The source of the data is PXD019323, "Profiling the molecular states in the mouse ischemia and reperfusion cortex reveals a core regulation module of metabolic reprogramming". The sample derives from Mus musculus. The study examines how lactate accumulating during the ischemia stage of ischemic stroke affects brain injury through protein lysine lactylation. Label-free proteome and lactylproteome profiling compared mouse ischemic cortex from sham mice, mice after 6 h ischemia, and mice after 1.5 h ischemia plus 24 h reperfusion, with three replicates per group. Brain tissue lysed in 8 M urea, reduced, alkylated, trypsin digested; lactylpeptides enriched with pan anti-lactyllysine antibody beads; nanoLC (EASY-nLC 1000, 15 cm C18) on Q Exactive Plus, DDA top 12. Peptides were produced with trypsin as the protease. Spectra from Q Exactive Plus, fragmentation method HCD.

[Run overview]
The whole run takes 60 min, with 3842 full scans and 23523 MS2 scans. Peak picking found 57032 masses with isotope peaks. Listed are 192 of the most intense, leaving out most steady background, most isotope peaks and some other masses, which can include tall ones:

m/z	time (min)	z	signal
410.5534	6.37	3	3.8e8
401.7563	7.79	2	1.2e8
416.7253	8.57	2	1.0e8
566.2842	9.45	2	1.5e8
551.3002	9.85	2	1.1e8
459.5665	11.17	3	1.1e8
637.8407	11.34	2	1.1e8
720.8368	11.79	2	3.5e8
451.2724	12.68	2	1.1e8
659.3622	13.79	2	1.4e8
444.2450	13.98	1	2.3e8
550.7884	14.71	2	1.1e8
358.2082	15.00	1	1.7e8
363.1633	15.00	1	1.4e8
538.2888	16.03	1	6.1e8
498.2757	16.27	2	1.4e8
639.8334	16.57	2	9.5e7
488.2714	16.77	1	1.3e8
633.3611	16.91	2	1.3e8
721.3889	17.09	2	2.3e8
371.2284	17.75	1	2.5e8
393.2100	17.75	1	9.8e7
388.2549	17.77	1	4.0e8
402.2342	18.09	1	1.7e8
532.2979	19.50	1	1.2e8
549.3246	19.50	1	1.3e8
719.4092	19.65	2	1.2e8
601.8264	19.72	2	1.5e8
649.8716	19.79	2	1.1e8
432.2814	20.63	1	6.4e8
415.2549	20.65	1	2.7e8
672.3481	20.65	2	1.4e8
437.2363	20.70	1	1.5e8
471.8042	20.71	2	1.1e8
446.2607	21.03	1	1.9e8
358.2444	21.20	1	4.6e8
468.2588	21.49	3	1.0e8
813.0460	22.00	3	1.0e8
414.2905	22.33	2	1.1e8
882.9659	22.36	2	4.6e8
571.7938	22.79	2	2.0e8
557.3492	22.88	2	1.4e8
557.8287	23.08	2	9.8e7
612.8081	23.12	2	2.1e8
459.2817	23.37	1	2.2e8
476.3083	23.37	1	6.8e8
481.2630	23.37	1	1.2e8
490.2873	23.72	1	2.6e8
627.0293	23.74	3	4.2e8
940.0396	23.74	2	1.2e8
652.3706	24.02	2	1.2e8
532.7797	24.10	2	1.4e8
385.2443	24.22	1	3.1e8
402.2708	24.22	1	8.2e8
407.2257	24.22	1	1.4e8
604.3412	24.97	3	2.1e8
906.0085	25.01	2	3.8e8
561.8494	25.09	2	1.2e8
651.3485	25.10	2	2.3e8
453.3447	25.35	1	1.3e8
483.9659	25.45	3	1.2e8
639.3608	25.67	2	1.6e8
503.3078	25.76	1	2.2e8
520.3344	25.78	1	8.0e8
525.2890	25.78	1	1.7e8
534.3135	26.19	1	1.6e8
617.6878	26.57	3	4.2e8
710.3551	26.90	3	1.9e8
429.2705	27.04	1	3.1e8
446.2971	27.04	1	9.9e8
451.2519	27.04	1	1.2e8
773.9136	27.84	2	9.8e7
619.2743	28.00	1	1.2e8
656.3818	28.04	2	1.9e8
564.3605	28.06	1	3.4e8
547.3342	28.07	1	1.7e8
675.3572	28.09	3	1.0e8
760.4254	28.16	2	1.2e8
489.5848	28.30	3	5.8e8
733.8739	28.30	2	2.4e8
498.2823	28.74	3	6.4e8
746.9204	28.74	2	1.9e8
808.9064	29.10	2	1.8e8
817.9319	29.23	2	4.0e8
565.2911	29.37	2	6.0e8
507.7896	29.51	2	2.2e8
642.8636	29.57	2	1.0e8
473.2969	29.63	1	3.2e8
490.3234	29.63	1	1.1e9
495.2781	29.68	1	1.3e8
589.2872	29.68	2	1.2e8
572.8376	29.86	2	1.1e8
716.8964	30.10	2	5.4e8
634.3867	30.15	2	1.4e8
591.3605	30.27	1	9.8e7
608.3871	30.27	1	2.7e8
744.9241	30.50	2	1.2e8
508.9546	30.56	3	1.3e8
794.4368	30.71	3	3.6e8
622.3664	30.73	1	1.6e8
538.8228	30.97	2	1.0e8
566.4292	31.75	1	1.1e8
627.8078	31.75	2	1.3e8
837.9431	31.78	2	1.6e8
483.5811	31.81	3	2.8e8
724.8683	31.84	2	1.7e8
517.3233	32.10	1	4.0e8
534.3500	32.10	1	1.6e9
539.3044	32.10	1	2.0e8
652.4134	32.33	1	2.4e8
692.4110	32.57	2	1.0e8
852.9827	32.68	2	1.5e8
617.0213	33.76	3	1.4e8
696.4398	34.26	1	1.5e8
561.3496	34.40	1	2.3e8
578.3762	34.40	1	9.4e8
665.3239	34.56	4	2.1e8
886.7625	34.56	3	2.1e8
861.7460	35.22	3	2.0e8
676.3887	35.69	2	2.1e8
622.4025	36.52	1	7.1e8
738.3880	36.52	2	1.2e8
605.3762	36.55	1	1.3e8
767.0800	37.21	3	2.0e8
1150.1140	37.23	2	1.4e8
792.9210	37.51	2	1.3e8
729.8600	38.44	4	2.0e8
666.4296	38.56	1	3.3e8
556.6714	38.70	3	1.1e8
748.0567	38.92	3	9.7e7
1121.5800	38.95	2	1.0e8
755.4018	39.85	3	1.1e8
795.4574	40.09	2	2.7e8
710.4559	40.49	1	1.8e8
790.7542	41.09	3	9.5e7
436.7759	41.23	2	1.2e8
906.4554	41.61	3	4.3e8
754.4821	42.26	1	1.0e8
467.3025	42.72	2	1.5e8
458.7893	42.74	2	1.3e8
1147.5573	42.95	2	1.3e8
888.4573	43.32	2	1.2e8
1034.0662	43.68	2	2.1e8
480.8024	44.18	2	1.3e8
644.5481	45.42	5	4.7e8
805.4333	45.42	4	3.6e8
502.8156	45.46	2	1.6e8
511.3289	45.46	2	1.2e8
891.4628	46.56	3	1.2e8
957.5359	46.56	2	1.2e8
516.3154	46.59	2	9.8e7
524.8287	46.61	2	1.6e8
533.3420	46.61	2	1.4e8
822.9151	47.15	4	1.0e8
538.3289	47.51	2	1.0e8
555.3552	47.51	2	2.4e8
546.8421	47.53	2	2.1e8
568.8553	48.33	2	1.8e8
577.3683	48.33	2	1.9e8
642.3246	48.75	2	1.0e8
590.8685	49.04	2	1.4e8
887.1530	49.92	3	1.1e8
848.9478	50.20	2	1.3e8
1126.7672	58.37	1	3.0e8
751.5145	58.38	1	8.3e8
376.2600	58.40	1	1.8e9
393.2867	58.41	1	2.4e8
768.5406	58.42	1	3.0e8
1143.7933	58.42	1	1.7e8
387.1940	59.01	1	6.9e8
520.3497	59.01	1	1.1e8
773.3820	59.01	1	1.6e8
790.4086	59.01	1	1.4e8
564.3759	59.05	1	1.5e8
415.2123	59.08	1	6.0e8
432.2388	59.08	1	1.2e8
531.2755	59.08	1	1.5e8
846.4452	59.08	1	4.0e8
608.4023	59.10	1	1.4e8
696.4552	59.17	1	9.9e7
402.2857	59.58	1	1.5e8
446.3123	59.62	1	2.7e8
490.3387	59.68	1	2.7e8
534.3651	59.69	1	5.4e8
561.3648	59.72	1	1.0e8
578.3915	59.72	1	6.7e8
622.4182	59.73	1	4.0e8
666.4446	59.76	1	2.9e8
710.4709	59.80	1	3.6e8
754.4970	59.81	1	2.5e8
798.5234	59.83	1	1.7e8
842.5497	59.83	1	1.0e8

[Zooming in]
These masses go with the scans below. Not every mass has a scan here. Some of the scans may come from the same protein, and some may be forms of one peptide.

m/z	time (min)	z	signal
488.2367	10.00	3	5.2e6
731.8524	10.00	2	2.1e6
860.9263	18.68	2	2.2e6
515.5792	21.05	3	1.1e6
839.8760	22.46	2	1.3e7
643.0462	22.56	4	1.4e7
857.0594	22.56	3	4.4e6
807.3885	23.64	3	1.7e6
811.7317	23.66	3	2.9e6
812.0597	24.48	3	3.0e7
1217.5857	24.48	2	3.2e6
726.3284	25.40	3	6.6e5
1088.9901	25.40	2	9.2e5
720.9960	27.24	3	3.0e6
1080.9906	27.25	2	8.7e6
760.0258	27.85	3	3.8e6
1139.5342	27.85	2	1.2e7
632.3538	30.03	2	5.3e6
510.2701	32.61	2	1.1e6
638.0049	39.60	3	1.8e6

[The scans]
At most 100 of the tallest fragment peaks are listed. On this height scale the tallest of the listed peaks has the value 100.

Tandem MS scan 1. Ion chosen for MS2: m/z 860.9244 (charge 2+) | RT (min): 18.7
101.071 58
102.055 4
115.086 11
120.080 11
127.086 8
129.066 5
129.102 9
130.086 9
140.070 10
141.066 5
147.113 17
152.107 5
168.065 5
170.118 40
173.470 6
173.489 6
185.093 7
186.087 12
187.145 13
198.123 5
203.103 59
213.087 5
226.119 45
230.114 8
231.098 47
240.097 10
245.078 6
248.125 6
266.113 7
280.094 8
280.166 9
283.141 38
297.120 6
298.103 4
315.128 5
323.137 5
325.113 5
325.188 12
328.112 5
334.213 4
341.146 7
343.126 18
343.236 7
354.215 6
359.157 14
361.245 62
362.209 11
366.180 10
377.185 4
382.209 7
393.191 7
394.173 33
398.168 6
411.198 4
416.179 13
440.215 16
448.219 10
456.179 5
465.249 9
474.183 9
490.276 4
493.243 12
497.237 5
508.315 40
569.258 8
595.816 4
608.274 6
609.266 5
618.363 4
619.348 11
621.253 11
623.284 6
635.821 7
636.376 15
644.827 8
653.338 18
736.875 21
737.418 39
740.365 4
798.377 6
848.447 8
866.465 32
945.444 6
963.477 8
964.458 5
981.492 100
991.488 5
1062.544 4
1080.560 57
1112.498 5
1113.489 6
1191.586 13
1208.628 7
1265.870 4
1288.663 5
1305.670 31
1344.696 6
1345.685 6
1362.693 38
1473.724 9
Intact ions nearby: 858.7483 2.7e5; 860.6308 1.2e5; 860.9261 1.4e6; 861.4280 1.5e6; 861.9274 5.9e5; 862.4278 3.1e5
Call: TEQGPQVDETQFK(hib)K
Confidence: 90%
Source protein: Aldehyde dehydrogenase, mitochondrial (Aldh2, P47738)
Ions assigned: 101.071 = Q immonium; 102.055 = E immonium; 120.080 = F immonium; 129.102 = y1-18; 130.086 = y1-17; 147.113 = y1; 186.087 = internal-QG; 198.123 = internal-PQ-28; 203.103 = a2; 213.087 = b2-18; 226.119 = internal-PQ; 230.114 = internal-TQ; 231.098 = b2; 245.078 = internal-DE; 283.141 = internal-QGP; 297.120 = internal-EQG-18; 315.128 = internal-EQG; 325.188 = internal-PQV; 334.213 = internal-FK(hib)-28; 341.146 = b3-18; 343.236 = y2-18; 359.157 = b3; 361.245 = y2; 362.209 = internal-FK(hib); 377.185 = internal-TQF; 382.209 = internal-GPQV; 398.168 = b4-18; 411.198 = internal-QGPQ; 416.179 = b4; 440.215 = internal-PQVD; 474.183 = internal-DETQ; 508.315 = y3; 569.258 = internal-PQVDE; 618.363 = y4-18; 619.348 = y4-17; 623.284 = b6-18; 636.376 = y4; 644.827 = y10-17^2; 653.338 = y10^2; 736.875 = y12-18^2; 737.418 = y5; 740.365 = b7; 848.447 = y6-18; 866.465 = y6; 963.477 = y7-18; 964.458 = y7-17; 981.492 = y7; 1062.544 = y8-18; 1080.560 = y8; 1191.586 = y9-17; 1208.628 = y9; 1305.670 = y10; 1362.693 = y11; 1473.724 = y12-17

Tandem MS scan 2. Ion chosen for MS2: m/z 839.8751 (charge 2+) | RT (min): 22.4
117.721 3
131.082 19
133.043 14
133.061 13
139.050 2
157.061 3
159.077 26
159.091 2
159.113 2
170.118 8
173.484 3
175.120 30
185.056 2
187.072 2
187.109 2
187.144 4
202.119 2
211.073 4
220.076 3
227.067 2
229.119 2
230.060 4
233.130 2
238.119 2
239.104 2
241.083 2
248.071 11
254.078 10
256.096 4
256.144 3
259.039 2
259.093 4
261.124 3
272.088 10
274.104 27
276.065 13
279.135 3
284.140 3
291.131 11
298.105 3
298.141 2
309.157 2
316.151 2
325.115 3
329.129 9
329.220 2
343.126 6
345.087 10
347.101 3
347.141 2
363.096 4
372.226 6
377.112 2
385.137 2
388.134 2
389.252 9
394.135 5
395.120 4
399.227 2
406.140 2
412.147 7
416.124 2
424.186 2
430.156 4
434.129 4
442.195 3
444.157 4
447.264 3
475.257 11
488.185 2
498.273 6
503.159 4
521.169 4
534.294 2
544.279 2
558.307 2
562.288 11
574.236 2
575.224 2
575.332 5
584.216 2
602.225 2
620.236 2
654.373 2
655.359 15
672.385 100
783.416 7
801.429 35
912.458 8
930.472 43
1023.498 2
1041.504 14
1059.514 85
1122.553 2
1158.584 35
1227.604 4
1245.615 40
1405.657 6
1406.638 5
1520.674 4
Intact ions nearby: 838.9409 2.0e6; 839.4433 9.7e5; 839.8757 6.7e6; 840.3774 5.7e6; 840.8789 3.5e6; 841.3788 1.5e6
Call: SADC(cam)SVEEEPWK(hib)R
Confidence: 90%
Source protein: Excitatory amino acid transporter 2 (Slc1a2, P43006)
Ions assigned: 131.082 = a2; 133.043 = C(cam) immonium; 159.077 = b2; 159.091 = W immonium; 159.113 = internal-SV-28; 175.120 = y1; 187.072 = internal-AD; 187.109 = internal-SV; 220.076 = internal-C(cam)S-28; 229.119 = internal-VE; 230.060 = internal-C(cam)S-18; 241.083 = internal-EE-18; 248.071 = internal-C(cam)S; 256.096 = b3-18; 256.144 = internal-PW-28; 259.093 = internal-EE; 274.104 = b3; 276.065 = internal-DC(cam); 284.140 = internal-PW; 298.141 = internal-SVE-18; 316.151 = internal-SVE; 329.129 = internal-C(cam)SV-18; 345.087 = internal-DC(cam)S-18; 347.101 = internal-ADC(cam); 347.141 = internal-C(cam)SV; 363.096 = internal-DC(cam)S; 372.226 = y2-17; 388.134 = internal-EEE; 389.252 = y2; 416.124 = b4-18; 498.273 = internal-PWK(hib); 503.159 = b5-18; 521.169 = b5; 558.307 = y3-17; 575.332 = y3; 602.225 = b6-18; 620.236 = b6; 654.373 = y4-18; 655.359 = y4-17; 672.385 = y4; 783.416 = y5-18; 801.429 = y5; 912.458 = y6-18; 930.472 = y6; 1041.504 = y7-18; 1059.514 = y7; 1158.584 = y8; 1227.604 = y9-18; 1245.615 = y9; 1405.657 = y10; 1520.674 = y11

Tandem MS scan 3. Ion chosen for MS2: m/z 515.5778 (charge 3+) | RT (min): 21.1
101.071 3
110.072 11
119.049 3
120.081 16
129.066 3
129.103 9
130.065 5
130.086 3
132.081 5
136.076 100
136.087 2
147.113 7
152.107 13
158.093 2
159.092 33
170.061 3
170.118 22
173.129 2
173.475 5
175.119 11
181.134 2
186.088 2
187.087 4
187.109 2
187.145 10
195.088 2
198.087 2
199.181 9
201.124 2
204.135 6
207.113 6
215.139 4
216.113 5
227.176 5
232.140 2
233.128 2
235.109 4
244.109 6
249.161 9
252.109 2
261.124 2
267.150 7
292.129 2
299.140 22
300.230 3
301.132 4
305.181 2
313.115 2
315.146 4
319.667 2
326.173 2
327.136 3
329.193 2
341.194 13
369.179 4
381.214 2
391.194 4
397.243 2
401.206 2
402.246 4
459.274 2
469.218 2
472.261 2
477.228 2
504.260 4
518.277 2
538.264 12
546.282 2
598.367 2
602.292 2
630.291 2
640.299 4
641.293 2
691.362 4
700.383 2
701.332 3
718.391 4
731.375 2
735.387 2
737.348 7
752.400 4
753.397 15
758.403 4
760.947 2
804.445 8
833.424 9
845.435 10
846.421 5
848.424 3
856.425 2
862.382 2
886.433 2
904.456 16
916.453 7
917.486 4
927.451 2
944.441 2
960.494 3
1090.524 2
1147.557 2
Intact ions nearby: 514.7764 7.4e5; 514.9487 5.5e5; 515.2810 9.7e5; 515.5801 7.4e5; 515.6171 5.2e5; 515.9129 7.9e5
Call: YYAGWADK(hib)YHGK
Confidence: 75%
Source protein: Aldehyde dehydrogenase, mitochondrial (Aldh2, P47738), if the peptide is right
Ions assigned: 101.071 = internal-AG-28; 110.072 = H immonium; 129.066 = internal-AG; 129.103 = y1-18; 130.086 = y1-17; 136.076 = Y immonium; 147.113 = y1; 159.092 = W immonium; 187.109 = y2-17; 195.088 = internal-HG; 204.135 = y2; 207.113 = internal-YA-28; 216.113 = internal-GW-28; 235.109 = internal-YA; 244.109 = internal-GW; 292.129 = internal-YAG; 299.140 = a2; 301.132 = internal-YH; 315.146 = internal-AGW; 327.136 = b2; 341.194 = y3; 401.206 = internal-ADK(hib); 504.260 = y4; 630.291 = internal-DK(hib)YH; 718.391 = y5; 833.424 = y6; 904.456 = y7; 1147.557 = y9

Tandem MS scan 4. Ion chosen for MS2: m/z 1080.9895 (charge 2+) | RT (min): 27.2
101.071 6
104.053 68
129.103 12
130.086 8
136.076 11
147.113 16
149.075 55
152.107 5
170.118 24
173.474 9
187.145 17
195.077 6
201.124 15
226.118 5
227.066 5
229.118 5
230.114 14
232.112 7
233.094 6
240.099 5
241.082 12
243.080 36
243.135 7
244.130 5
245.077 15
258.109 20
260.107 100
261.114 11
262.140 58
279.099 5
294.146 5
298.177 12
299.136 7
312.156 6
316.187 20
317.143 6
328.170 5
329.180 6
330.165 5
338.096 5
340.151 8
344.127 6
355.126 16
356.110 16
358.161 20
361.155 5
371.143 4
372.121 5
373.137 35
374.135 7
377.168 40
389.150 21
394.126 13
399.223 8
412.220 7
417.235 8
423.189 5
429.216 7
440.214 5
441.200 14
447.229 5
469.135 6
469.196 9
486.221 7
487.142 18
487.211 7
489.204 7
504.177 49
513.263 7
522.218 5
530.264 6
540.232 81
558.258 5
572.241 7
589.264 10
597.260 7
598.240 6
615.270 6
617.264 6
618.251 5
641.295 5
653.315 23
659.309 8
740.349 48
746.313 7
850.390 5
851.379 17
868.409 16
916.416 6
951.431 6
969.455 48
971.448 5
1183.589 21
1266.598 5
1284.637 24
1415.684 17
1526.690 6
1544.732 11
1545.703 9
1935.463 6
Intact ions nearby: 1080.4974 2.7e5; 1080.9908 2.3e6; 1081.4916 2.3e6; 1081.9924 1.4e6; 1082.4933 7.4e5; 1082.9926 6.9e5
Call: MQEDIEMTK(hib)TQSIYDDK
Confidence: 90%
Source protein: Excitatory amino acid transporter 2 (Slc1a2, P43006)
Ions assigned: 101.071 = Q immonium; 104.053 = M immonium; 129.103 = y1-18; 130.086 = y1-17; 136.076 = Y immonium; 147.113 = y1; 201.124 = internal-SI; 227.066 = internal-ED-18; 229.118 = internal-DI; 230.114 = internal-TQ; 232.112 = a2; 233.094 = internal-MT; 240.099 = internal-QE-18; 243.080 = b2-17; 243.135 = internal-IE; 244.130 = y2-18; 245.077 = internal-ED; 258.109 = internal-QE; 260.107 = b2; 262.140 = y2; 279.099 = internal-YD; 298.177 = internal-TK(hib)-18; 316.187 = internal-TK(hib); 340.151 = internal-EDI-18; 355.126 = internal-QED-18; 358.161 = internal-EDI; 361.155 = a3; 371.143 = b3-18; 372.121 = b3-17; 373.137 = internal-QED; 377.168 = y3; 389.150 = b3; 394.126 = internal-YDD; 399.223 = internal-TK(hib)T-18; 417.235 = internal-TK(hib)T; 429.216 = internal-MTK(hib)-18; 447.229 = internal-MTK(hib); 486.221 = internal-QEDI; 489.204 = internal-DIEM; 504.177 = b4; 522.218 = y4-18; 540.232 = y4; 589.264 = a5; 617.264 = b5; 653.315 = y5; 740.349 = y6; 746.313 = b6; 850.390 = y7-18; 851.379 = y7-17; 868.409 = y7; 969.455 = y8; 1183.589 = y9; 1284.637 = y10; 1415.684 = y11; 1544.732 = y12

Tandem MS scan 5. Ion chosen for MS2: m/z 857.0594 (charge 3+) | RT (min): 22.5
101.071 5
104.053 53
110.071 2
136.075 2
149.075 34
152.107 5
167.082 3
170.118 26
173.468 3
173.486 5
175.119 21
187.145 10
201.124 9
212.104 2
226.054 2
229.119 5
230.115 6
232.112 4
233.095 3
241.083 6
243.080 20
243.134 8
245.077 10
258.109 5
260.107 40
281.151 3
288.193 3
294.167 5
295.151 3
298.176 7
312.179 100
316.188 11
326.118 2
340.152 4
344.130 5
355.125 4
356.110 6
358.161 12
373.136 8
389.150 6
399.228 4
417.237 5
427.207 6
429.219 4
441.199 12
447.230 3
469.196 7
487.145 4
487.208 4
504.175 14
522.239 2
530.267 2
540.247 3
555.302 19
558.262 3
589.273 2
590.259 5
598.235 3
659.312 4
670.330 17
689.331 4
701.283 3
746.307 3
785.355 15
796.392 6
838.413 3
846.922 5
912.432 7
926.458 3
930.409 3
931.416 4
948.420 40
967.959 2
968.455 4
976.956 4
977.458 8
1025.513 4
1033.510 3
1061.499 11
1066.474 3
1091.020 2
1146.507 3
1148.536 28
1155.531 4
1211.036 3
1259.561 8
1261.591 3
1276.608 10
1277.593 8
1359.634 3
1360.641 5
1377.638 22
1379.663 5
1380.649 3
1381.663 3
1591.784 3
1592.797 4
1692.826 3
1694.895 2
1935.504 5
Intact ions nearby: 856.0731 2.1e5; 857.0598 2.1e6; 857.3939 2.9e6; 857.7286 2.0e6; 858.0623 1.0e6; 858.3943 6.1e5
Call: MQEDIEMTK(hib)TQSIYDDKN(deam)HR
Confidence: 40%
Source protein: Excitatory amino acid transporter 2 (Slc1a2, P43006), if the peptide is right
Ions assigned: 101.071 = Q immonium; 104.053 = M immonium; 110.071 = H immonium; 136.075 = Y immonium; 175.119 = y1; 201.124 = internal-SI; 212.104 = internal-TQ-18; 229.119 = internal-DI; 230.115 = internal-TQ; 232.112 = a2; 233.095 = internal-MT; 243.080 = b2-17; 243.134 = internal-IE; 245.077 = internal-ED; 258.109 = internal-QE; 260.107 = b2; 288.193 = internal-TK(hib)-28; 294.167 = y2-18; 295.151 = y2-17; 298.176 = internal-TK(hib)-18; 312.179 = y2; 316.188 = internal-TK(hib); 340.152 = internal-EDI-18; 355.125 = internal-QED-18; 358.161 = internal-EDI; 373.136 = internal-QED; 389.150 = b3; 399.228 = internal-TK(hib)T-18; 417.237 = internal-TK(hib)T; 427.207 = y3; 429.219 = internal-MTK(hib)-18; 447.230 = internal-MTK(hib); 487.145 = b4-17; 487.208 = internal-EDIE; 504.175 = b4; 555.302 = y4; 670.330 = y5; 689.331 = y11^2; 746.307 = b6; 785.355 = y6; 796.392 = y12^2; 838.413 = y13-17^2; 846.922 = y13^2; 912.432 = y14^2; 930.409 = y7-18; 948.420 = y7; 967.959 = y15-18^2; 968.455 = y15-17^2; 976.956 = y15^2; 977.458 = y15^2 iso1; 1033.510 = y16^2; 1061.499 = y8; 1091.020 = y17^2; 1148.536 = y9; 1155.531 = y18^2; 1211.036 = y19-17^2; 1259.561 = y10-17; 1276.608 = y10; 1359.634 = y11-18; 1360.641 = y11-18 iso1; 1377.638 = y11; 1591.784 = y12; 1592.797 = y12 iso1; 1692.826 = y13

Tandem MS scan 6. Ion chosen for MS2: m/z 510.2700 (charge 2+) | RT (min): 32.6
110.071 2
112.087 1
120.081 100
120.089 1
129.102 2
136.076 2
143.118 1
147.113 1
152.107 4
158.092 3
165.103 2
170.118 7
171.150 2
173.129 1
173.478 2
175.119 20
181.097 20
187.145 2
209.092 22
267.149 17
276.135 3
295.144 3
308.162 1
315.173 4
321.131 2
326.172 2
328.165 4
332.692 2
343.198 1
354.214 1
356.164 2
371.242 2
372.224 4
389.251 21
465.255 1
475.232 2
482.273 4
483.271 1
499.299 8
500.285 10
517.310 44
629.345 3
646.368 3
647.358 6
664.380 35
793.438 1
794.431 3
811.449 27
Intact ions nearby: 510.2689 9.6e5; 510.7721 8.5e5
Call: KDVC(cam)QK(hib)R
Confidence: 90%
Source protein: Dynein, axonemal, heavy chain 14 (Dnah14, A0A571BGC3)
Ions assigned: 112.087 = R-17 immonium; 158.092 = y1-17; 175.119 = y1; 326.172 = b3-17; 343.198 = b3; 371.242 = y2-18; 372.224 = y2-17; 389.251 = y2; 499.299 = y3-18; 500.285 = y3-17; 517.310 = y3

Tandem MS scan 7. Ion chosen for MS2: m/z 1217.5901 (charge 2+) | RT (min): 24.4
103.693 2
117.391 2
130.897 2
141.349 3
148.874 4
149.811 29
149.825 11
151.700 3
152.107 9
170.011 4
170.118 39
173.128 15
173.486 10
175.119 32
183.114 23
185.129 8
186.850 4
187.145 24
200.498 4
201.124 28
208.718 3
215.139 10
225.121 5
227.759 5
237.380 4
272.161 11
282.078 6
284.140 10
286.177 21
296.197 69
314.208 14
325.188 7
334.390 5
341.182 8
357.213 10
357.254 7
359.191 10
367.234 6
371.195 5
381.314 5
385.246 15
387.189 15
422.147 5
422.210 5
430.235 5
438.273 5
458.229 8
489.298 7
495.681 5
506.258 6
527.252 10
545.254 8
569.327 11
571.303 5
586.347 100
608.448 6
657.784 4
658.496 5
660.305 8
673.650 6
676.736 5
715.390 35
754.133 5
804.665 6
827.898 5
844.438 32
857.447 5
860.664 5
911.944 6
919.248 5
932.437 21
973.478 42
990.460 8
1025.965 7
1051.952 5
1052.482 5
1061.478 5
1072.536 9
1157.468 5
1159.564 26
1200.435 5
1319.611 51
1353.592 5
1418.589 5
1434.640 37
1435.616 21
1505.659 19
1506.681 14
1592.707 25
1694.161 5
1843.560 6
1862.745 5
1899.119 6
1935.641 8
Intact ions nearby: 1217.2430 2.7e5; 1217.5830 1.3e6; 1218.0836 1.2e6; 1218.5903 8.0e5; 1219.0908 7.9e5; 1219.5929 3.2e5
Call: VTLAAN(deam)GK(hib)SADC(cam)SVEEEPWKR
Confidence: 85%
Other possibilities: VTLAANGK(hib)SADC(cam)SVEEEPWKR at M+1 (confidence 5%)
Source protein: Excitatory amino acid transporter 2 (Slc1a2, P43006)
Ions assigned for the leading candidate: 173.128 = a2; 175.119 = y1; 183.114 = b2-18; 185.129 = internal-LA; 187.145 = internal-TL-28; 201.124 = b2; 215.139 = internal-TL; 272.161 = internal-GK(hib); 284.140 = internal-PW; 286.177 = internal-TLA; 296.197 = b3-18; 314.208 = b3; 341.182 = internal-GK(hib)S-18; 357.213 = internal-TLAA; 359.191 = internal-GK(hib)S; 367.234 = b4-18; 371.195 = internal-LAAN(deam); 385.246 = b4; 387.189 = internal-N(deam)GK(hib); 438.273 = b5-18; 458.229 = internal-AN(deam)GK(hib); 489.298 = y3; 569.327 = y4-17; 571.303 = b6; 586.347 = y4; 660.305 = y10^2; 715.390 = y5; 844.438 = y6; 932.437 = y15^2; 973.478 = y7; 1052.482 = y18-17^2; 1072.536 = y8; 1159.564 = y9; 1319.611 = y10; 1434.640 = y11; 1505.659 = y12; 1592.707 = y13

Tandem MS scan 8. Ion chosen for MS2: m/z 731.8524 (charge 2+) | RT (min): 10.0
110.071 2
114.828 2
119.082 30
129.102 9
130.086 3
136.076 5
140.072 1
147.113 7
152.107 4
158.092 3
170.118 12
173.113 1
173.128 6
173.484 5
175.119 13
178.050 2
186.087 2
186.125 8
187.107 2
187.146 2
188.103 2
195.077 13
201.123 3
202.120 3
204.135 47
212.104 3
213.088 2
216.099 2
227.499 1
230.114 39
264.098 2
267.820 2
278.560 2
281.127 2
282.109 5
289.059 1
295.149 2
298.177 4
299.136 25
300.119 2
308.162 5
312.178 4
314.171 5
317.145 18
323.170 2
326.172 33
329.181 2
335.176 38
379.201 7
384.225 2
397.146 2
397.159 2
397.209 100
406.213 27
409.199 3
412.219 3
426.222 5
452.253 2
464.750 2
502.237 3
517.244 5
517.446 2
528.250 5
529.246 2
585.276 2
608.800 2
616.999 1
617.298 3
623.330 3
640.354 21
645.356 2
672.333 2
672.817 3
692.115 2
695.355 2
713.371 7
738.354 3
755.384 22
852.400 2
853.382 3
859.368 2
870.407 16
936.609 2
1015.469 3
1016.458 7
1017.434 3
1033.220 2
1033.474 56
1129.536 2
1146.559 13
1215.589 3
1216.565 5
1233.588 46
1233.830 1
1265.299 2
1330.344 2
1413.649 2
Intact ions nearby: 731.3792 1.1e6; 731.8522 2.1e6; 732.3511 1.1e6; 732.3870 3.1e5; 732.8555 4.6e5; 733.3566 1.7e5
Call: TQSIYDDK(hib)NHR
Confidence: 90%
Source protein: Excitatory amino acid transporter 2 (Slc1a2, P43006)
Ions assigned: 110.071 = H immonium; 136.076 = Y immonium; 158.092 = y1-17; 173.128 = internal-SI-28; 175.119 = y1; 188.103 = internal-QS-28; 201.123 = internal-SI; 202.120 = a2; 212.104 = b2-18; 213.088 = b2-17; 216.099 = internal-QS; 230.114 = b2; 295.149 = y2-17; 299.136 = b3-18; 300.119 = b3-17; 312.178 = y2; 317.145 = b3; 329.181 = internal-K(hib)N; 409.199 = y3-17; 412.219 = b4-18; 426.222 = y3; 517.244 = y7^2; 617.298 = y9^2; 623.330 = y4-17; 640.354 = y4; 672.817 = y10-17^2; 738.354 = y5-17; 755.384 = y5; 852.400 = y6-18; 853.382 = y6-17; 870.407 = y6; 1015.469 = y7-18; 1033.474 = y7; 1129.536 = y8-17; 1146.559 = y8; 1215.589 = y9-18; 1216.565 = y9-17; 1233.588 = y9

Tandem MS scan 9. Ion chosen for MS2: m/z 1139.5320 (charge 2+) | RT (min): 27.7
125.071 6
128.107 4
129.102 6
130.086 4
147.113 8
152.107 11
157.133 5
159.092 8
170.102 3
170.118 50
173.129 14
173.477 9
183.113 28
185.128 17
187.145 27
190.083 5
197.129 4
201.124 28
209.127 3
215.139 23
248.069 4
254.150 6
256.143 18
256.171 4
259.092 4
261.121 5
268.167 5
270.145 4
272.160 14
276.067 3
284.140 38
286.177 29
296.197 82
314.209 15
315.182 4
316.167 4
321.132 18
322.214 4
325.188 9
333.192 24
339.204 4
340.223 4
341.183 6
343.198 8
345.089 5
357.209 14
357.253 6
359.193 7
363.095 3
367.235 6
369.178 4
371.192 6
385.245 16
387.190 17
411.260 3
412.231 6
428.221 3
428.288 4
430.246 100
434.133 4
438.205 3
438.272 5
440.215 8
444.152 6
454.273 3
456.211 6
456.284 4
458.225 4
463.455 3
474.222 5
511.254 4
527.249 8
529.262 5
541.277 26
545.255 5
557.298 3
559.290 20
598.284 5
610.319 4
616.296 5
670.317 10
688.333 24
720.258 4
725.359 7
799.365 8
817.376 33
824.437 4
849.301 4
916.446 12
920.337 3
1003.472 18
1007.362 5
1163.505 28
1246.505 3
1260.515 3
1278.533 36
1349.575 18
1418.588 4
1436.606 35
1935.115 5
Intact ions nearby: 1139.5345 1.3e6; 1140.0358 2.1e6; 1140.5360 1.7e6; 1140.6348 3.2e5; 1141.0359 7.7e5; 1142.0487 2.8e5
Relative to scan 7, this peptide measures about 156.12 Da lighter. The peaks in common include scan 7's b2, b3 and b4. Moved by the same mass: that scan's y6 to 688.333 (y5 here), y7 to 817.376 (y6 here), y10 to 1163.505 (y9 here), y11 to 1278.533 (y10 here), y13 to 1436.606 (y12 here).
Call: VTLAAN(deam)GK(hib)SADC(cam)SVEEEPWK
Confidence: 90%
Source protein: Excitatory amino acid transporter 2 (Slc1a2, P43006)
Ions assigned: 129.102 = y1-18; 130.086 = y1-17; 147.113 = y1; 157.133 = internal-LA-28; 159.092 = W immonium; 173.129 = a2; 183.113 = b2-18; 185.128 = internal-LA; 187.145 = internal-TL-28; 197.129 = internal-TL-18; 201.124 = b2; 215.139 = internal-TL; 248.069 = internal-C(cam)S; 256.143 = internal-PW-28; 259.092 = internal-EE; 268.167 = internal-TLA-18; 272.160 = internal-GK(hib); 276.067 = internal-DC(cam); 284.140 = internal-PW; 286.177 = internal-TLA; 296.197 = b3-18; 314.209 = b3; 315.182 = y2-18; 316.167 = y2-17; 333.192 = y2; 341.183 = internal-GK(hib)S-18; 345.089 = internal-DC(cam)S-18; 357.253 = a4; 359.193 = internal-GK(hib)S; 363.095 = internal-DC(cam)S; 367.235 = b4-18; 371.192 = internal-LAAN(deam); 385.245 = b4; 387.190 = internal-N(deam)GK(hib); 428.288 = a5; 430.246 = y3; 434.133 = internal-SADC(cam); 438.272 = b5-18; 456.284 = b5; 458.225 = internal-AN(deam)GK(hib); 474.222 = internal-N(deam)GK(hib)S; 541.277 = y4-18; 559.290 = y4; 610.319 = b7-18; 670.317 = y5-18; 688.333 = y5; 799.365 = y6-18; 817.376 = y6; 916.446 = y7; 1003.472 = y8; 1163.505 = y9; 1260.515 = y10-18; 1278.533 = y10; 1349.575 = y11; 1418.588 = y12-18; 1436.606 = y12

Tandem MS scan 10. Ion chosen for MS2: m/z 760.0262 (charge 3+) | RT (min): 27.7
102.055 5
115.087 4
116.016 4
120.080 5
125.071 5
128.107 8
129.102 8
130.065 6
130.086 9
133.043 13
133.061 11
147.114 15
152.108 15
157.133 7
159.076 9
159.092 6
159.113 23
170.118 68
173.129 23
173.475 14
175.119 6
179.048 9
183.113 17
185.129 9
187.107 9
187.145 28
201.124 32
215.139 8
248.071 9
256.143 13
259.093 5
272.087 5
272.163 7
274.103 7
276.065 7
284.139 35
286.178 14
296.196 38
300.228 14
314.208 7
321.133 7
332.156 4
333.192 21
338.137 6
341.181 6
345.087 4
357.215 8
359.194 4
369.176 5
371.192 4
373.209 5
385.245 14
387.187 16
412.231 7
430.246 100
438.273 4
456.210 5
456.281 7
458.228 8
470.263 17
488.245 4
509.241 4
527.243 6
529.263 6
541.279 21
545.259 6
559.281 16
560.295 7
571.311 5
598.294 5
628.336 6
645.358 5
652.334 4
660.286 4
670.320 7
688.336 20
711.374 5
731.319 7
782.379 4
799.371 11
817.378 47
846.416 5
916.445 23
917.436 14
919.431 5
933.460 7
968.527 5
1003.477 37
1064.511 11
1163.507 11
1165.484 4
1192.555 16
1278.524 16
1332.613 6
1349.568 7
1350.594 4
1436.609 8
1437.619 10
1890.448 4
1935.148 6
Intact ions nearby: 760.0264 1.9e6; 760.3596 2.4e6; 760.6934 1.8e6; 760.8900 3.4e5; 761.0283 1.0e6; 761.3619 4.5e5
Same neutral mass as scan 9, in a different charge state and at about the same time. The peaks in common include that scan's y5, y6, y7, y8, y9, y10, y11 and y12.
Call: VTLAAN(deam)GK(hib)SADC(cam)SVEEEPWK
Confidence: 90%
Source protein: Excitatory amino acid transporter 2 (Slc1a2, P43006)
Ions assigned: 102.055 = E immonium; 129.102 = y1-18; 130.086 = y1-17; 133.043 = C(cam) immonium; 147.114 = y1; 157.133 = internal-LA-28; 159.076 = internal-SA; 159.092 = W immonium; 159.113 = internal-SV-28; 173.129 = a2; 183.113 = b2-18; 185.129 = internal-LA; 187.107 = internal-SV; 187.145 = internal-TL-28; 201.124 = b2; 215.139 = internal-TL; 248.071 = internal-C(cam)S; 256.143 = internal-PW-28; 259.093 = internal-EE; 272.163 = internal-GK(hib); 274.103 = internal-SAD; 276.065 = internal-DC(cam); 284.139 = internal-PW; 286.178 = internal-TLA; 296.196 = b3-18; 314.208 = b3; 333.192 = y2; 341.181 = internal-GK(hib)S-18; 357.215 = internal-TLAA; 359.194 = internal-GK(hib)S; 371.192 = internal-LAAN(deam); 373.209 = internal-K(hib)SA; 385.245 = b4; 387.187 = internal-N(deam)GK(hib); 430.246 = y3; 438.273 = b5-18; 456.281 = b5; 458.228 = internal-AN(deam)GK(hib); 541.279 = y4-18; 559.281 = y4; 571.311 = b6; 628.336 = b7; 670.320 = y5-18; 688.336 = y5; 799.371 = y6-18; 817.378 = y6; 916.445 = y7; 1003.477 = y8; 1163.507 = y9; 1278.524 = y10; 1349.568 = y11; 1436.609 = y12; 1437.619 = y12 iso1

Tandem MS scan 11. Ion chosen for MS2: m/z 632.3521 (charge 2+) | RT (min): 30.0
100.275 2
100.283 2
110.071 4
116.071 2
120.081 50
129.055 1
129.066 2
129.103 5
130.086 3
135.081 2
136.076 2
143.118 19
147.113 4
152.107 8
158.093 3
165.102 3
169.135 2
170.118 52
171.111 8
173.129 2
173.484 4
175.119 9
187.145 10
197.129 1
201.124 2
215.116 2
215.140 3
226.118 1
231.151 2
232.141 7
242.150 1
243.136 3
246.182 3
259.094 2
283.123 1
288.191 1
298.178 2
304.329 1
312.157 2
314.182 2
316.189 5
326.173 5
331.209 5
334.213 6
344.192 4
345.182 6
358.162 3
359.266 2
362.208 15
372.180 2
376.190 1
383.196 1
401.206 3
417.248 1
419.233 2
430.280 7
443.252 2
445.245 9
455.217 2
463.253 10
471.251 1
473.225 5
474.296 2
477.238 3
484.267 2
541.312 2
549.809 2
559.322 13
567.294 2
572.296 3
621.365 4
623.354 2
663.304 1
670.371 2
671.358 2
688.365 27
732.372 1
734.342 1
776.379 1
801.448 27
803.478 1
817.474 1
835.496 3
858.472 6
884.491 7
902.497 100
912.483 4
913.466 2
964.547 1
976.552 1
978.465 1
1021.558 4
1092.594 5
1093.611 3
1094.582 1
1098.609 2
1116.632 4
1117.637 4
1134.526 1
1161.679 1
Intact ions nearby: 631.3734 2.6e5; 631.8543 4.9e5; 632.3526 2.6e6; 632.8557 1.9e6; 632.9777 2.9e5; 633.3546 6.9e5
Call: FK(hib)TIEEVVGR
Confidence: 90%
Source protein: Aldehyde dehydrogenase, mitochondrial (Aldh2, P47738)
Ions assigned: 120.081 = F immonium; 158.093 = y1-17; 175.119 = y1; 187.145 = internal-TI-28; 197.129 = internal-TI-18; 215.116 = y2-17; 215.140 = internal-TI; 232.141 = y2; 243.136 = internal-IE; 259.094 = internal-EE; 288.191 = internal-K(hib)T-28; 298.178 = internal-K(hib)T-18; 314.182 = y3-17; 316.189 = internal-K(hib)T; 331.209 = y3; 334.213 = a2; 345.182 = b2-17; 358.162 = internal-EEV; 362.208 = b2; 372.180 = internal-IEE; 430.280 = y4; 445.245 = b3-18; 463.253 = b3; 473.225 = internal-TIEE; 541.312 = y5-18; 549.809 = y9-18^2; 559.322 = y5; 688.365 = y6; 801.448 = y7; 884.491 = y8-18; 902.497 = y8; 1098.609 = y9-18; 1116.632 = y9; 1117.637 = y9 iso1

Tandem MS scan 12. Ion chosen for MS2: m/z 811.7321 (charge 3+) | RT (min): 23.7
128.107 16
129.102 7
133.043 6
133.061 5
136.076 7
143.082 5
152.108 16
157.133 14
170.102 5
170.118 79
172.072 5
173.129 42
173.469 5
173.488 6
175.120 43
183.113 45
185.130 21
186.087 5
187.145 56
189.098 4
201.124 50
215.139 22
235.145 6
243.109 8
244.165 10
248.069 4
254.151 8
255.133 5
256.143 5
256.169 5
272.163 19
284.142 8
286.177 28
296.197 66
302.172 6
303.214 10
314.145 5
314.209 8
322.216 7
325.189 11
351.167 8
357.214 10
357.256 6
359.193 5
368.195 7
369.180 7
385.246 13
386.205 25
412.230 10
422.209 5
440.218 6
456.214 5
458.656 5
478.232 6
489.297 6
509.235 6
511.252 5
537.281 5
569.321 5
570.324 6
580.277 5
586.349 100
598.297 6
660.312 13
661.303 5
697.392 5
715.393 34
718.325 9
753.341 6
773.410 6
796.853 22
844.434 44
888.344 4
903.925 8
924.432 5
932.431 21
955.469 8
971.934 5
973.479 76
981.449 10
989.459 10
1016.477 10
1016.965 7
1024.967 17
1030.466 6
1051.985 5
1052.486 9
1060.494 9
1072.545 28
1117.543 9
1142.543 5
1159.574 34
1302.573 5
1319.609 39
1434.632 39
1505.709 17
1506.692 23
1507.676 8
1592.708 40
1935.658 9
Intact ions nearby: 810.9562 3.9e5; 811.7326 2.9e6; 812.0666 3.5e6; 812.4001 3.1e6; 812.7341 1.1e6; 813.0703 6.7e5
Against scan 7, this peptide measures about 0.99 Da lighter. The peaks in common include that scan's y7, y8, y9, y10, y10^2, y11, y13 and y15^2. Shifted by that mass: that scan's b6 to 570.324.
Call: VTLAANGK(hib)SADC(cam)SVEEEPWKR
Confidence: 90%
Source protein: Excitatory amino acid transporter 2 (Slc1a2, P43006)
Ions assigned: 133.043 = C(cam) immonium; 143.082 = internal-AA; 152.108 = y2^2; 157.133 = internal-LA-28; 172.072 = internal-NG; 173.129 = a2; 175.120 = y1; 183.113 = b2-18; 185.130 = internal-LA; 186.087 = internal-AN; 187.145 = internal-TL-28; 201.124 = b2; 215.139 = internal-TL; 243.109 = internal-ANG; 244.165 = internal-GK(hib)-28; 248.069 = internal-C(cam)S; 256.169 = internal-LAA; 272.163 = internal-GK(hib); 284.142 = internal-PW; 286.177 = internal-TLA; 296.197 = b3-18; 302.172 = internal-K(hib)S; 303.214 = y2; 314.145 = internal-AANG; 314.209 = b3; 357.214 = internal-TLAA; 359.193 = internal-GK(hib)S; 385.246 = b4; 386.205 = internal-NGK(hib); 478.232 = y7-18^2; 489.297 = y3; 569.321 = y4-17; 570.324 = b6; 586.349 = y4; 660.312 = y10^2; 697.392 = y5-18; 715.393 = y5; 753.341 = y12^2; 796.853 = y13^2; 844.434 = y6; 903.925 = y14^2; 924.432 = b17^2; 932.431 = y15^2; 955.469 = y7-18; 973.479 = y7; 989.459 = y16^2; 1016.477 = y17-17^2; 1024.967 = y17^2; 1051.985 = y18-17^2; 1052.486 = y18-17^2 iso1; 1060.494 = y18^2; 1072.545 = y8; 1142.543 = y9-17; 1159.574 = y9; 1302.573 = y10-17; 1319.609 = y10; 1434.632 = y11; 1592.708 = y13

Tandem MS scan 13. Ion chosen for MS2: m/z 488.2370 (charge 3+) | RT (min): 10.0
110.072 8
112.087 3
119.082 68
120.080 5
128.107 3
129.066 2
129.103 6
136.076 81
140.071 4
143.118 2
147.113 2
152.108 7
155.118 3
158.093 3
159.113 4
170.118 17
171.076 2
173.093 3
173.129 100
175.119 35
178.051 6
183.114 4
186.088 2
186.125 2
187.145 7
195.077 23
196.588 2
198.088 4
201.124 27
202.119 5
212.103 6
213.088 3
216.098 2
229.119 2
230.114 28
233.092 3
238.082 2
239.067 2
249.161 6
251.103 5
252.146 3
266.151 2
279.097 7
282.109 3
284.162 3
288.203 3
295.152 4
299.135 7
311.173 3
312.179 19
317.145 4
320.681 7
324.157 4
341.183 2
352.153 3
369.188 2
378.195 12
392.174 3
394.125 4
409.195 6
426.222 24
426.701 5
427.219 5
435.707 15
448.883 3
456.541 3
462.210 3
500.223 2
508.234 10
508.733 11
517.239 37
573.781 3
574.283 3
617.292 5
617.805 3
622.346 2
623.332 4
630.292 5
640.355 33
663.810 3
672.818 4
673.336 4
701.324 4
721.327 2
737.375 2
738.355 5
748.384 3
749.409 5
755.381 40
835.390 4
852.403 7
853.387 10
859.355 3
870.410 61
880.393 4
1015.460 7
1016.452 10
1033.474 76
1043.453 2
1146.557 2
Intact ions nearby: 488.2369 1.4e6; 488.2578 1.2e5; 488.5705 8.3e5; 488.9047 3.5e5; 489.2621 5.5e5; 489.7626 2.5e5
The same neutral mass as scan 8, in a different charge state and at about the same time. Shared peaks include scan 8's y3, y4, y5, y6, y7, y7^2, y8 and y9^2.
Call: TQSIYDDK(hib)NHR
Confidence: 90%
Source protein: Excitatory amino acid transporter 2 (Slc1a2, P43006)
Ions assigned: 110.072 = H immonium; 112.087 = R-17 immonium; 136.076 = Y immonium; 158.093 = y1-17; 173.129 = internal-SI-28; 175.119 = y1; 183.114 = internal-SI-18; 198.088 = internal-QS-18; 201.124 = internal-SI; 202.119 = a2; 212.103 = b2-18; 213.088 = b2-17; 216.098 = internal-QS; 230.114 = b2; 251.103 = internal-YD-28; 279.097 = internal-YD; 295.152 = y2-17; 299.135 = b3-18; 312.179 = y2; 317.145 = b3; 320.681 = y4^2; 369.188 = y5-18^2; 378.195 = y5^2; 394.125 = internal-YDD; 409.195 = y3-17; 426.222 = y3; 426.701 = y6-18^2; 435.707 = y6^2; 508.234 = y7-18^2; 508.733 = y7-18^2 iso1; 517.239 = y7^2; 573.781 = y8^2; 574.283 = y8^2 iso1; 617.292 = y9^2; 622.346 = y4-18; 623.332 = y4-17; 640.355 = y4; 672.818 = y10-17^2; 737.375 = y5-18; 738.355 = y5-17; 755.381 = y5; 852.403 = y6-18; 853.387 = y6-17; 870.410 = y6; 1015.460 = y7-18; 1016.452 = y7-17; 1033.474 = y7; 1146.557 = y8

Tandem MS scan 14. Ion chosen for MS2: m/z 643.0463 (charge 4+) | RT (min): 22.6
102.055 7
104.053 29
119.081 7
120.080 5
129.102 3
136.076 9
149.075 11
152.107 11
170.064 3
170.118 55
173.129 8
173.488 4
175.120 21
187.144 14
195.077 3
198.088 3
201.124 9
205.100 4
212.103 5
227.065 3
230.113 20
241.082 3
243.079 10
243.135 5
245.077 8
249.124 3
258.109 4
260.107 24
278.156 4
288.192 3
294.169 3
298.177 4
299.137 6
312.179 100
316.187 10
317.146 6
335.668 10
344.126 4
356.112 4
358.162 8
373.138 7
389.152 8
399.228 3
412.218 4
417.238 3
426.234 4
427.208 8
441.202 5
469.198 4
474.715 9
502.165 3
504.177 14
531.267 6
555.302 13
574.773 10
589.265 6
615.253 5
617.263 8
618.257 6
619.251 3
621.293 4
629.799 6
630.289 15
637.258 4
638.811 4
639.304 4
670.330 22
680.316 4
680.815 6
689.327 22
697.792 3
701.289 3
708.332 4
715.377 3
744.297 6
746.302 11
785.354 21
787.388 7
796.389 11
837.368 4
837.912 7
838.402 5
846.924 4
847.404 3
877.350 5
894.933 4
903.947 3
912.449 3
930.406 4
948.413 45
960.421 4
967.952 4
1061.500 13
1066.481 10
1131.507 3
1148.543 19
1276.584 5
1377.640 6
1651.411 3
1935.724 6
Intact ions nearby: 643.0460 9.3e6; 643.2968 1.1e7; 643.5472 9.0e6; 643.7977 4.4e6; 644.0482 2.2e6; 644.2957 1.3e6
Call: MQEDIEMTK(hib)TQSIYDDKN(deam)HR
Confidence: 40%
Source protein: Excitatory amino acid transporter 2 (Slc1a2, P43006), if the peptide is right
Ions assigned: 102.055 = E immonium; 104.053 = M immonium; 136.076 = Y immonium; 173.129 = internal-SI-28; 175.120 = y1; 201.124 = internal-SI; 212.103 = internal-TQ-18; 230.113 = internal-TQ; 243.079 = b2-17; 243.135 = internal-IE; 245.077 = internal-ED; 258.109 = internal-QE; 260.107 = b2; 278.156 = y4^2; 288.192 = internal-TK(hib)-28; 294.169 = y2-18; 298.177 = internal-TK(hib)-18; 299.137 = internal-TQS-18; 312.179 = y2; 316.187 = internal-TK(hib); 317.146 = internal-TQS; 335.668 = y5^2; 358.162 = internal-EDI; 373.138 = internal-QED; 389.152 = b3; 399.228 = internal-TK(hib)T-18; 417.238 = internal-TK(hib)T; 427.208 = y3; 474.715 = y7^2; 504.177 = b4; 531.267 = y12^3; 555.302 = y4; 574.773 = y9^2; 589.265 = a5; 617.263 = b5; 629.799 = y10-18^2; 630.289 = y10-17^2; 638.811 = y10^2; 670.330 = y5; 680.316 = y11-18^2; 680.815 = y11-17^2; 689.327 = y11^2; 746.302 = b6; 785.354 = y6; 787.388 = y12-18^2; 796.389 = y12^2; 837.912 = y13-18^2; 838.402 = y13-17^2; 846.924 = y13^2; 877.350 = b7; 912.449 = y14^2; 930.406 = y7-18; 948.413 = y7; 967.952 = y15-18^2; 1061.500 = y8; 1131.507 = y9-17; 1148.543 = y9; 1276.584 = y10; 1377.640 = y11

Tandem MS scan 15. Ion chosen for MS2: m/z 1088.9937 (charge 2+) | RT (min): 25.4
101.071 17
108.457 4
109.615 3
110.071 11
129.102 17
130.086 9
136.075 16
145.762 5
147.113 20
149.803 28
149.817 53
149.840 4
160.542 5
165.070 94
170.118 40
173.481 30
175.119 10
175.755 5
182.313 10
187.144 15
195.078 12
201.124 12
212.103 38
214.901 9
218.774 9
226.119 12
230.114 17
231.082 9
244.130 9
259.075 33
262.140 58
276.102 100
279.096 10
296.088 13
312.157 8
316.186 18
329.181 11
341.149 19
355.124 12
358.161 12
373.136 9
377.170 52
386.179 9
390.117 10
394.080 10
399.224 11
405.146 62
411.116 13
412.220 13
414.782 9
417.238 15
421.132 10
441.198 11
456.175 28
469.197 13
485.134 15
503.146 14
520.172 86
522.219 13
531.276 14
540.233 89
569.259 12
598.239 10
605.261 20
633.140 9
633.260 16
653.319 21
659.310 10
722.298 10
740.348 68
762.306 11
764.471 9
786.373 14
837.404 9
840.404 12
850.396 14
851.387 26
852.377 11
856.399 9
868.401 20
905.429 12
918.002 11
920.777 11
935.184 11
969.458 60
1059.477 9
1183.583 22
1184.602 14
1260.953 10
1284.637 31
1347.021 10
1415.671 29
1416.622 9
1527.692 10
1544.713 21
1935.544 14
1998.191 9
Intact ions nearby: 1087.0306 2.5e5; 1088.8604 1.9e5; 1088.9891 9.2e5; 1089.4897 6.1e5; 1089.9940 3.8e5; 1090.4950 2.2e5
Compared with scan 4, the neutral mass is about 16.01 Da heavier. The peaks in common include that scan's y5, y6, y7, y8, y9, y10, y11 and y12. Moved by the same mass: scan 4's b4 to 520.172, b5 to 633.260, b6 to 762.306.
Call: M(ox)QEDIEMTK(hib)TQSIYDDK
Confidence: 90%
Source protein: Excitatory amino acid transporter 2 (Slc1a2, P43006)
Ions assigned: 101.071 = Q immonium; 129.102 = y1-18; 130.086 = y1-17; 136.075 = Y immonium; 147.113 = y1; 201.124 = internal-SI; 212.103 = b2-64; 230.114 = internal-TQ; 244.130 = y2-18; 259.075 = b2-17; 262.140 = y2; 276.102 = b2; 279.096 = internal-YD; 316.186 = internal-TK(hib); 329.181 = internal-QSI; 341.149 = b3-64; 355.124 = internal-QED-18; 358.161 = internal-EDI; 373.136 = internal-QED; 377.170 = y3; 399.224 = internal-TK(hib)T-18; 405.146 = b3; 417.238 = internal-TK(hib)T; 456.175 = b4-64; 503.146 = b4-17; 520.172 = b4; 522.219 = y4-18; 531.276 = internal-K(hib)TQS; 540.233 = y4; 569.259 = b5-64; 605.261 = a5; 633.260 = b5; 653.319 = y5; 740.348 = y6; 762.306 = b6; 850.396 = y7-18; 851.387 = y7-17; 868.401 = y7; 969.458 = y8; 1183.583 = y9; 1284.637 = y10; 1415.671 = y11; 1527.692 = y12-17; 1544.713 = y12

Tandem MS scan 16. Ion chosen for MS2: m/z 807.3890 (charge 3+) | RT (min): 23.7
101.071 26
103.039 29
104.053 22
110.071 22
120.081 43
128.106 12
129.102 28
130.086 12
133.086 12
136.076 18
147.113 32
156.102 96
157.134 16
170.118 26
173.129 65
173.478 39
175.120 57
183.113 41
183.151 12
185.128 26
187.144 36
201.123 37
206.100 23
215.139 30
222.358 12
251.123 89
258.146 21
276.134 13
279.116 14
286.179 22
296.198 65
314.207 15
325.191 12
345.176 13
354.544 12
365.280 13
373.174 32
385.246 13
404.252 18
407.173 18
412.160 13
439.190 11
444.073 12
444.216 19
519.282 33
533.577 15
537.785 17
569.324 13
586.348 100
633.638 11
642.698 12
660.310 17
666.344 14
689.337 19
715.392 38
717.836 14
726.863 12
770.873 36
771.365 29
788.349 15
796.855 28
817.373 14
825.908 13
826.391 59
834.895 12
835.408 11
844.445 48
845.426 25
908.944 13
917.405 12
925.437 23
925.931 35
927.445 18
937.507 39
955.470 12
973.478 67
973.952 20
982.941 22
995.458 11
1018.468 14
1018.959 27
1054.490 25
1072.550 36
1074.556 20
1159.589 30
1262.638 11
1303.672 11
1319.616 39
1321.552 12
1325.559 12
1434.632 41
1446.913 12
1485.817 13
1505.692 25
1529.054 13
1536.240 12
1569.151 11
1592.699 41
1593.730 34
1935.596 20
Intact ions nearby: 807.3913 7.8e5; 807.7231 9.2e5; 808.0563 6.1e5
Compared with scan 7, this peptide measures about 14.02 Da lighter. Shared peaks include that scan's y6, y7, y8, y9, y10, y10^2, y11 and y13. Shifted by that mass, divided by the ion's charge: that scan's y15^2 to 925.437.
Call: VTLAAN(deam)GK(lac)SADC(cam)SVEEEPWKR
Confidence: 90%
Source protein: Excitatory amino acid transporter 2 (Slc1a2, P43006)
Ions assigned: 173.129 = a2; 175.120 = y1; 183.113 = b2-18; 201.123 = b2; 286.179 = internal-TLA; 296.198 = b3-18; 314.207 = b3; 345.176 = internal-GK(lac)S; 373.174 = internal-N(deam)GK(lac); 385.246 = b4; 569.324 = y4-17; 586.348 = y4; 660.310 = y10^2; 715.392 = y5; 788.349 = y13-17^2; 796.855 = y13^2; 844.445 = y6; 925.437 = y15^2; 925.931 = y15^2 iso1; 955.470 = y7-18; 973.478 = y7; 982.941 = y16^2; 1018.468 = y17^2; 1072.550 = y8; 1159.589 = y9; 1319.616 = y10; 1434.632 = y11; 1505.692 = y12; 1592.699 = y13

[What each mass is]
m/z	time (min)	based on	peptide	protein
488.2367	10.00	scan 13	TQSIYDDK(hib)NHR	Slc1a2
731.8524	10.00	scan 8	TQSIYDDK(hib)NHR	Slc1a2
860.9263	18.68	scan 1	TEQGPQVDETQFK(hib)K	Aldh2
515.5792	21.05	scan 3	YYAGWADK(hib)YHGK (uncertain)	Aldh2, if the peptide is right
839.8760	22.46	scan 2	SADC(cam)SVEEEPWK(hib)R	Slc1a2
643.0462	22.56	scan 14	MQEDIEMTK(hib)TQSIYDDKN(deam)HR (only a guess)	Slc1a2, if the peptide is right
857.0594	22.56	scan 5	MQEDIEMTK(hib)TQSIYDDKN(deam)HR (only a guess)	Slc1a2, if the peptide is right
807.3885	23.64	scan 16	VTLAAN(deam)GK(lac)SADC(cam)SVEEEPWKR	Slc1a2
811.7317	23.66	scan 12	VTLAANGK(hib)SADC(cam)SVEEEPWKR	Slc1a2
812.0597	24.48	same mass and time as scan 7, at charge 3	VTLAAN(deam)GK(hib)SADC(cam)SVEEEPWKR	Slc1a2
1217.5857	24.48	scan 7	VTLAAN(deam)GK(hib)SADC(cam)SVEEEPWKR	Slc1a2
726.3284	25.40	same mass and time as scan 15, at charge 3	M(ox)QEDIEMTK(hib)TQSIYDDK	Slc1a2
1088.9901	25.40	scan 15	M(ox)QEDIEMTK(hib)TQSIYDDK	Slc1a2
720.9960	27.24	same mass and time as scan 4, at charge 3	MQEDIEMTK(hib)TQSIYDDK	Slc1a2
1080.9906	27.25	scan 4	MQEDIEMTK(hib)TQSIYDDK	Slc1a2
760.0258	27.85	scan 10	VTLAAN(deam)GK(hib)SADC(cam)SVEEEPWK	Slc1a2
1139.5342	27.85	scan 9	VTLAAN(deam)GK(hib)SADC(cam)SVEEEPWK	Slc1a2
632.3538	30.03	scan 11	FK(hib)TIEEVVGR	Aldh2
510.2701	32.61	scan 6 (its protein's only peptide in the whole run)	KDVC(cam)QK(hib)R	Dnah14 (rests on one peptide)
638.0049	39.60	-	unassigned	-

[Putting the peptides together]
- Scans 1 and 11: 2 peptides of Aldehyde dehydrogenase, mitochondrial (Aldh2, P47738). These scans cover residues 358-371 and 429-438 of its 519 residues. Scan 3 may belong here too.
- Scans 2, 4, 7, 8, 9, 10, 12, 13, 15 and 16: 5 peptides of Excitatory amino acid transporter 2 (Slc1a2, P43006). These scans cover residues 509-528 and 550-570 of its 572 residues. Scans 5 and 14 may belong here too.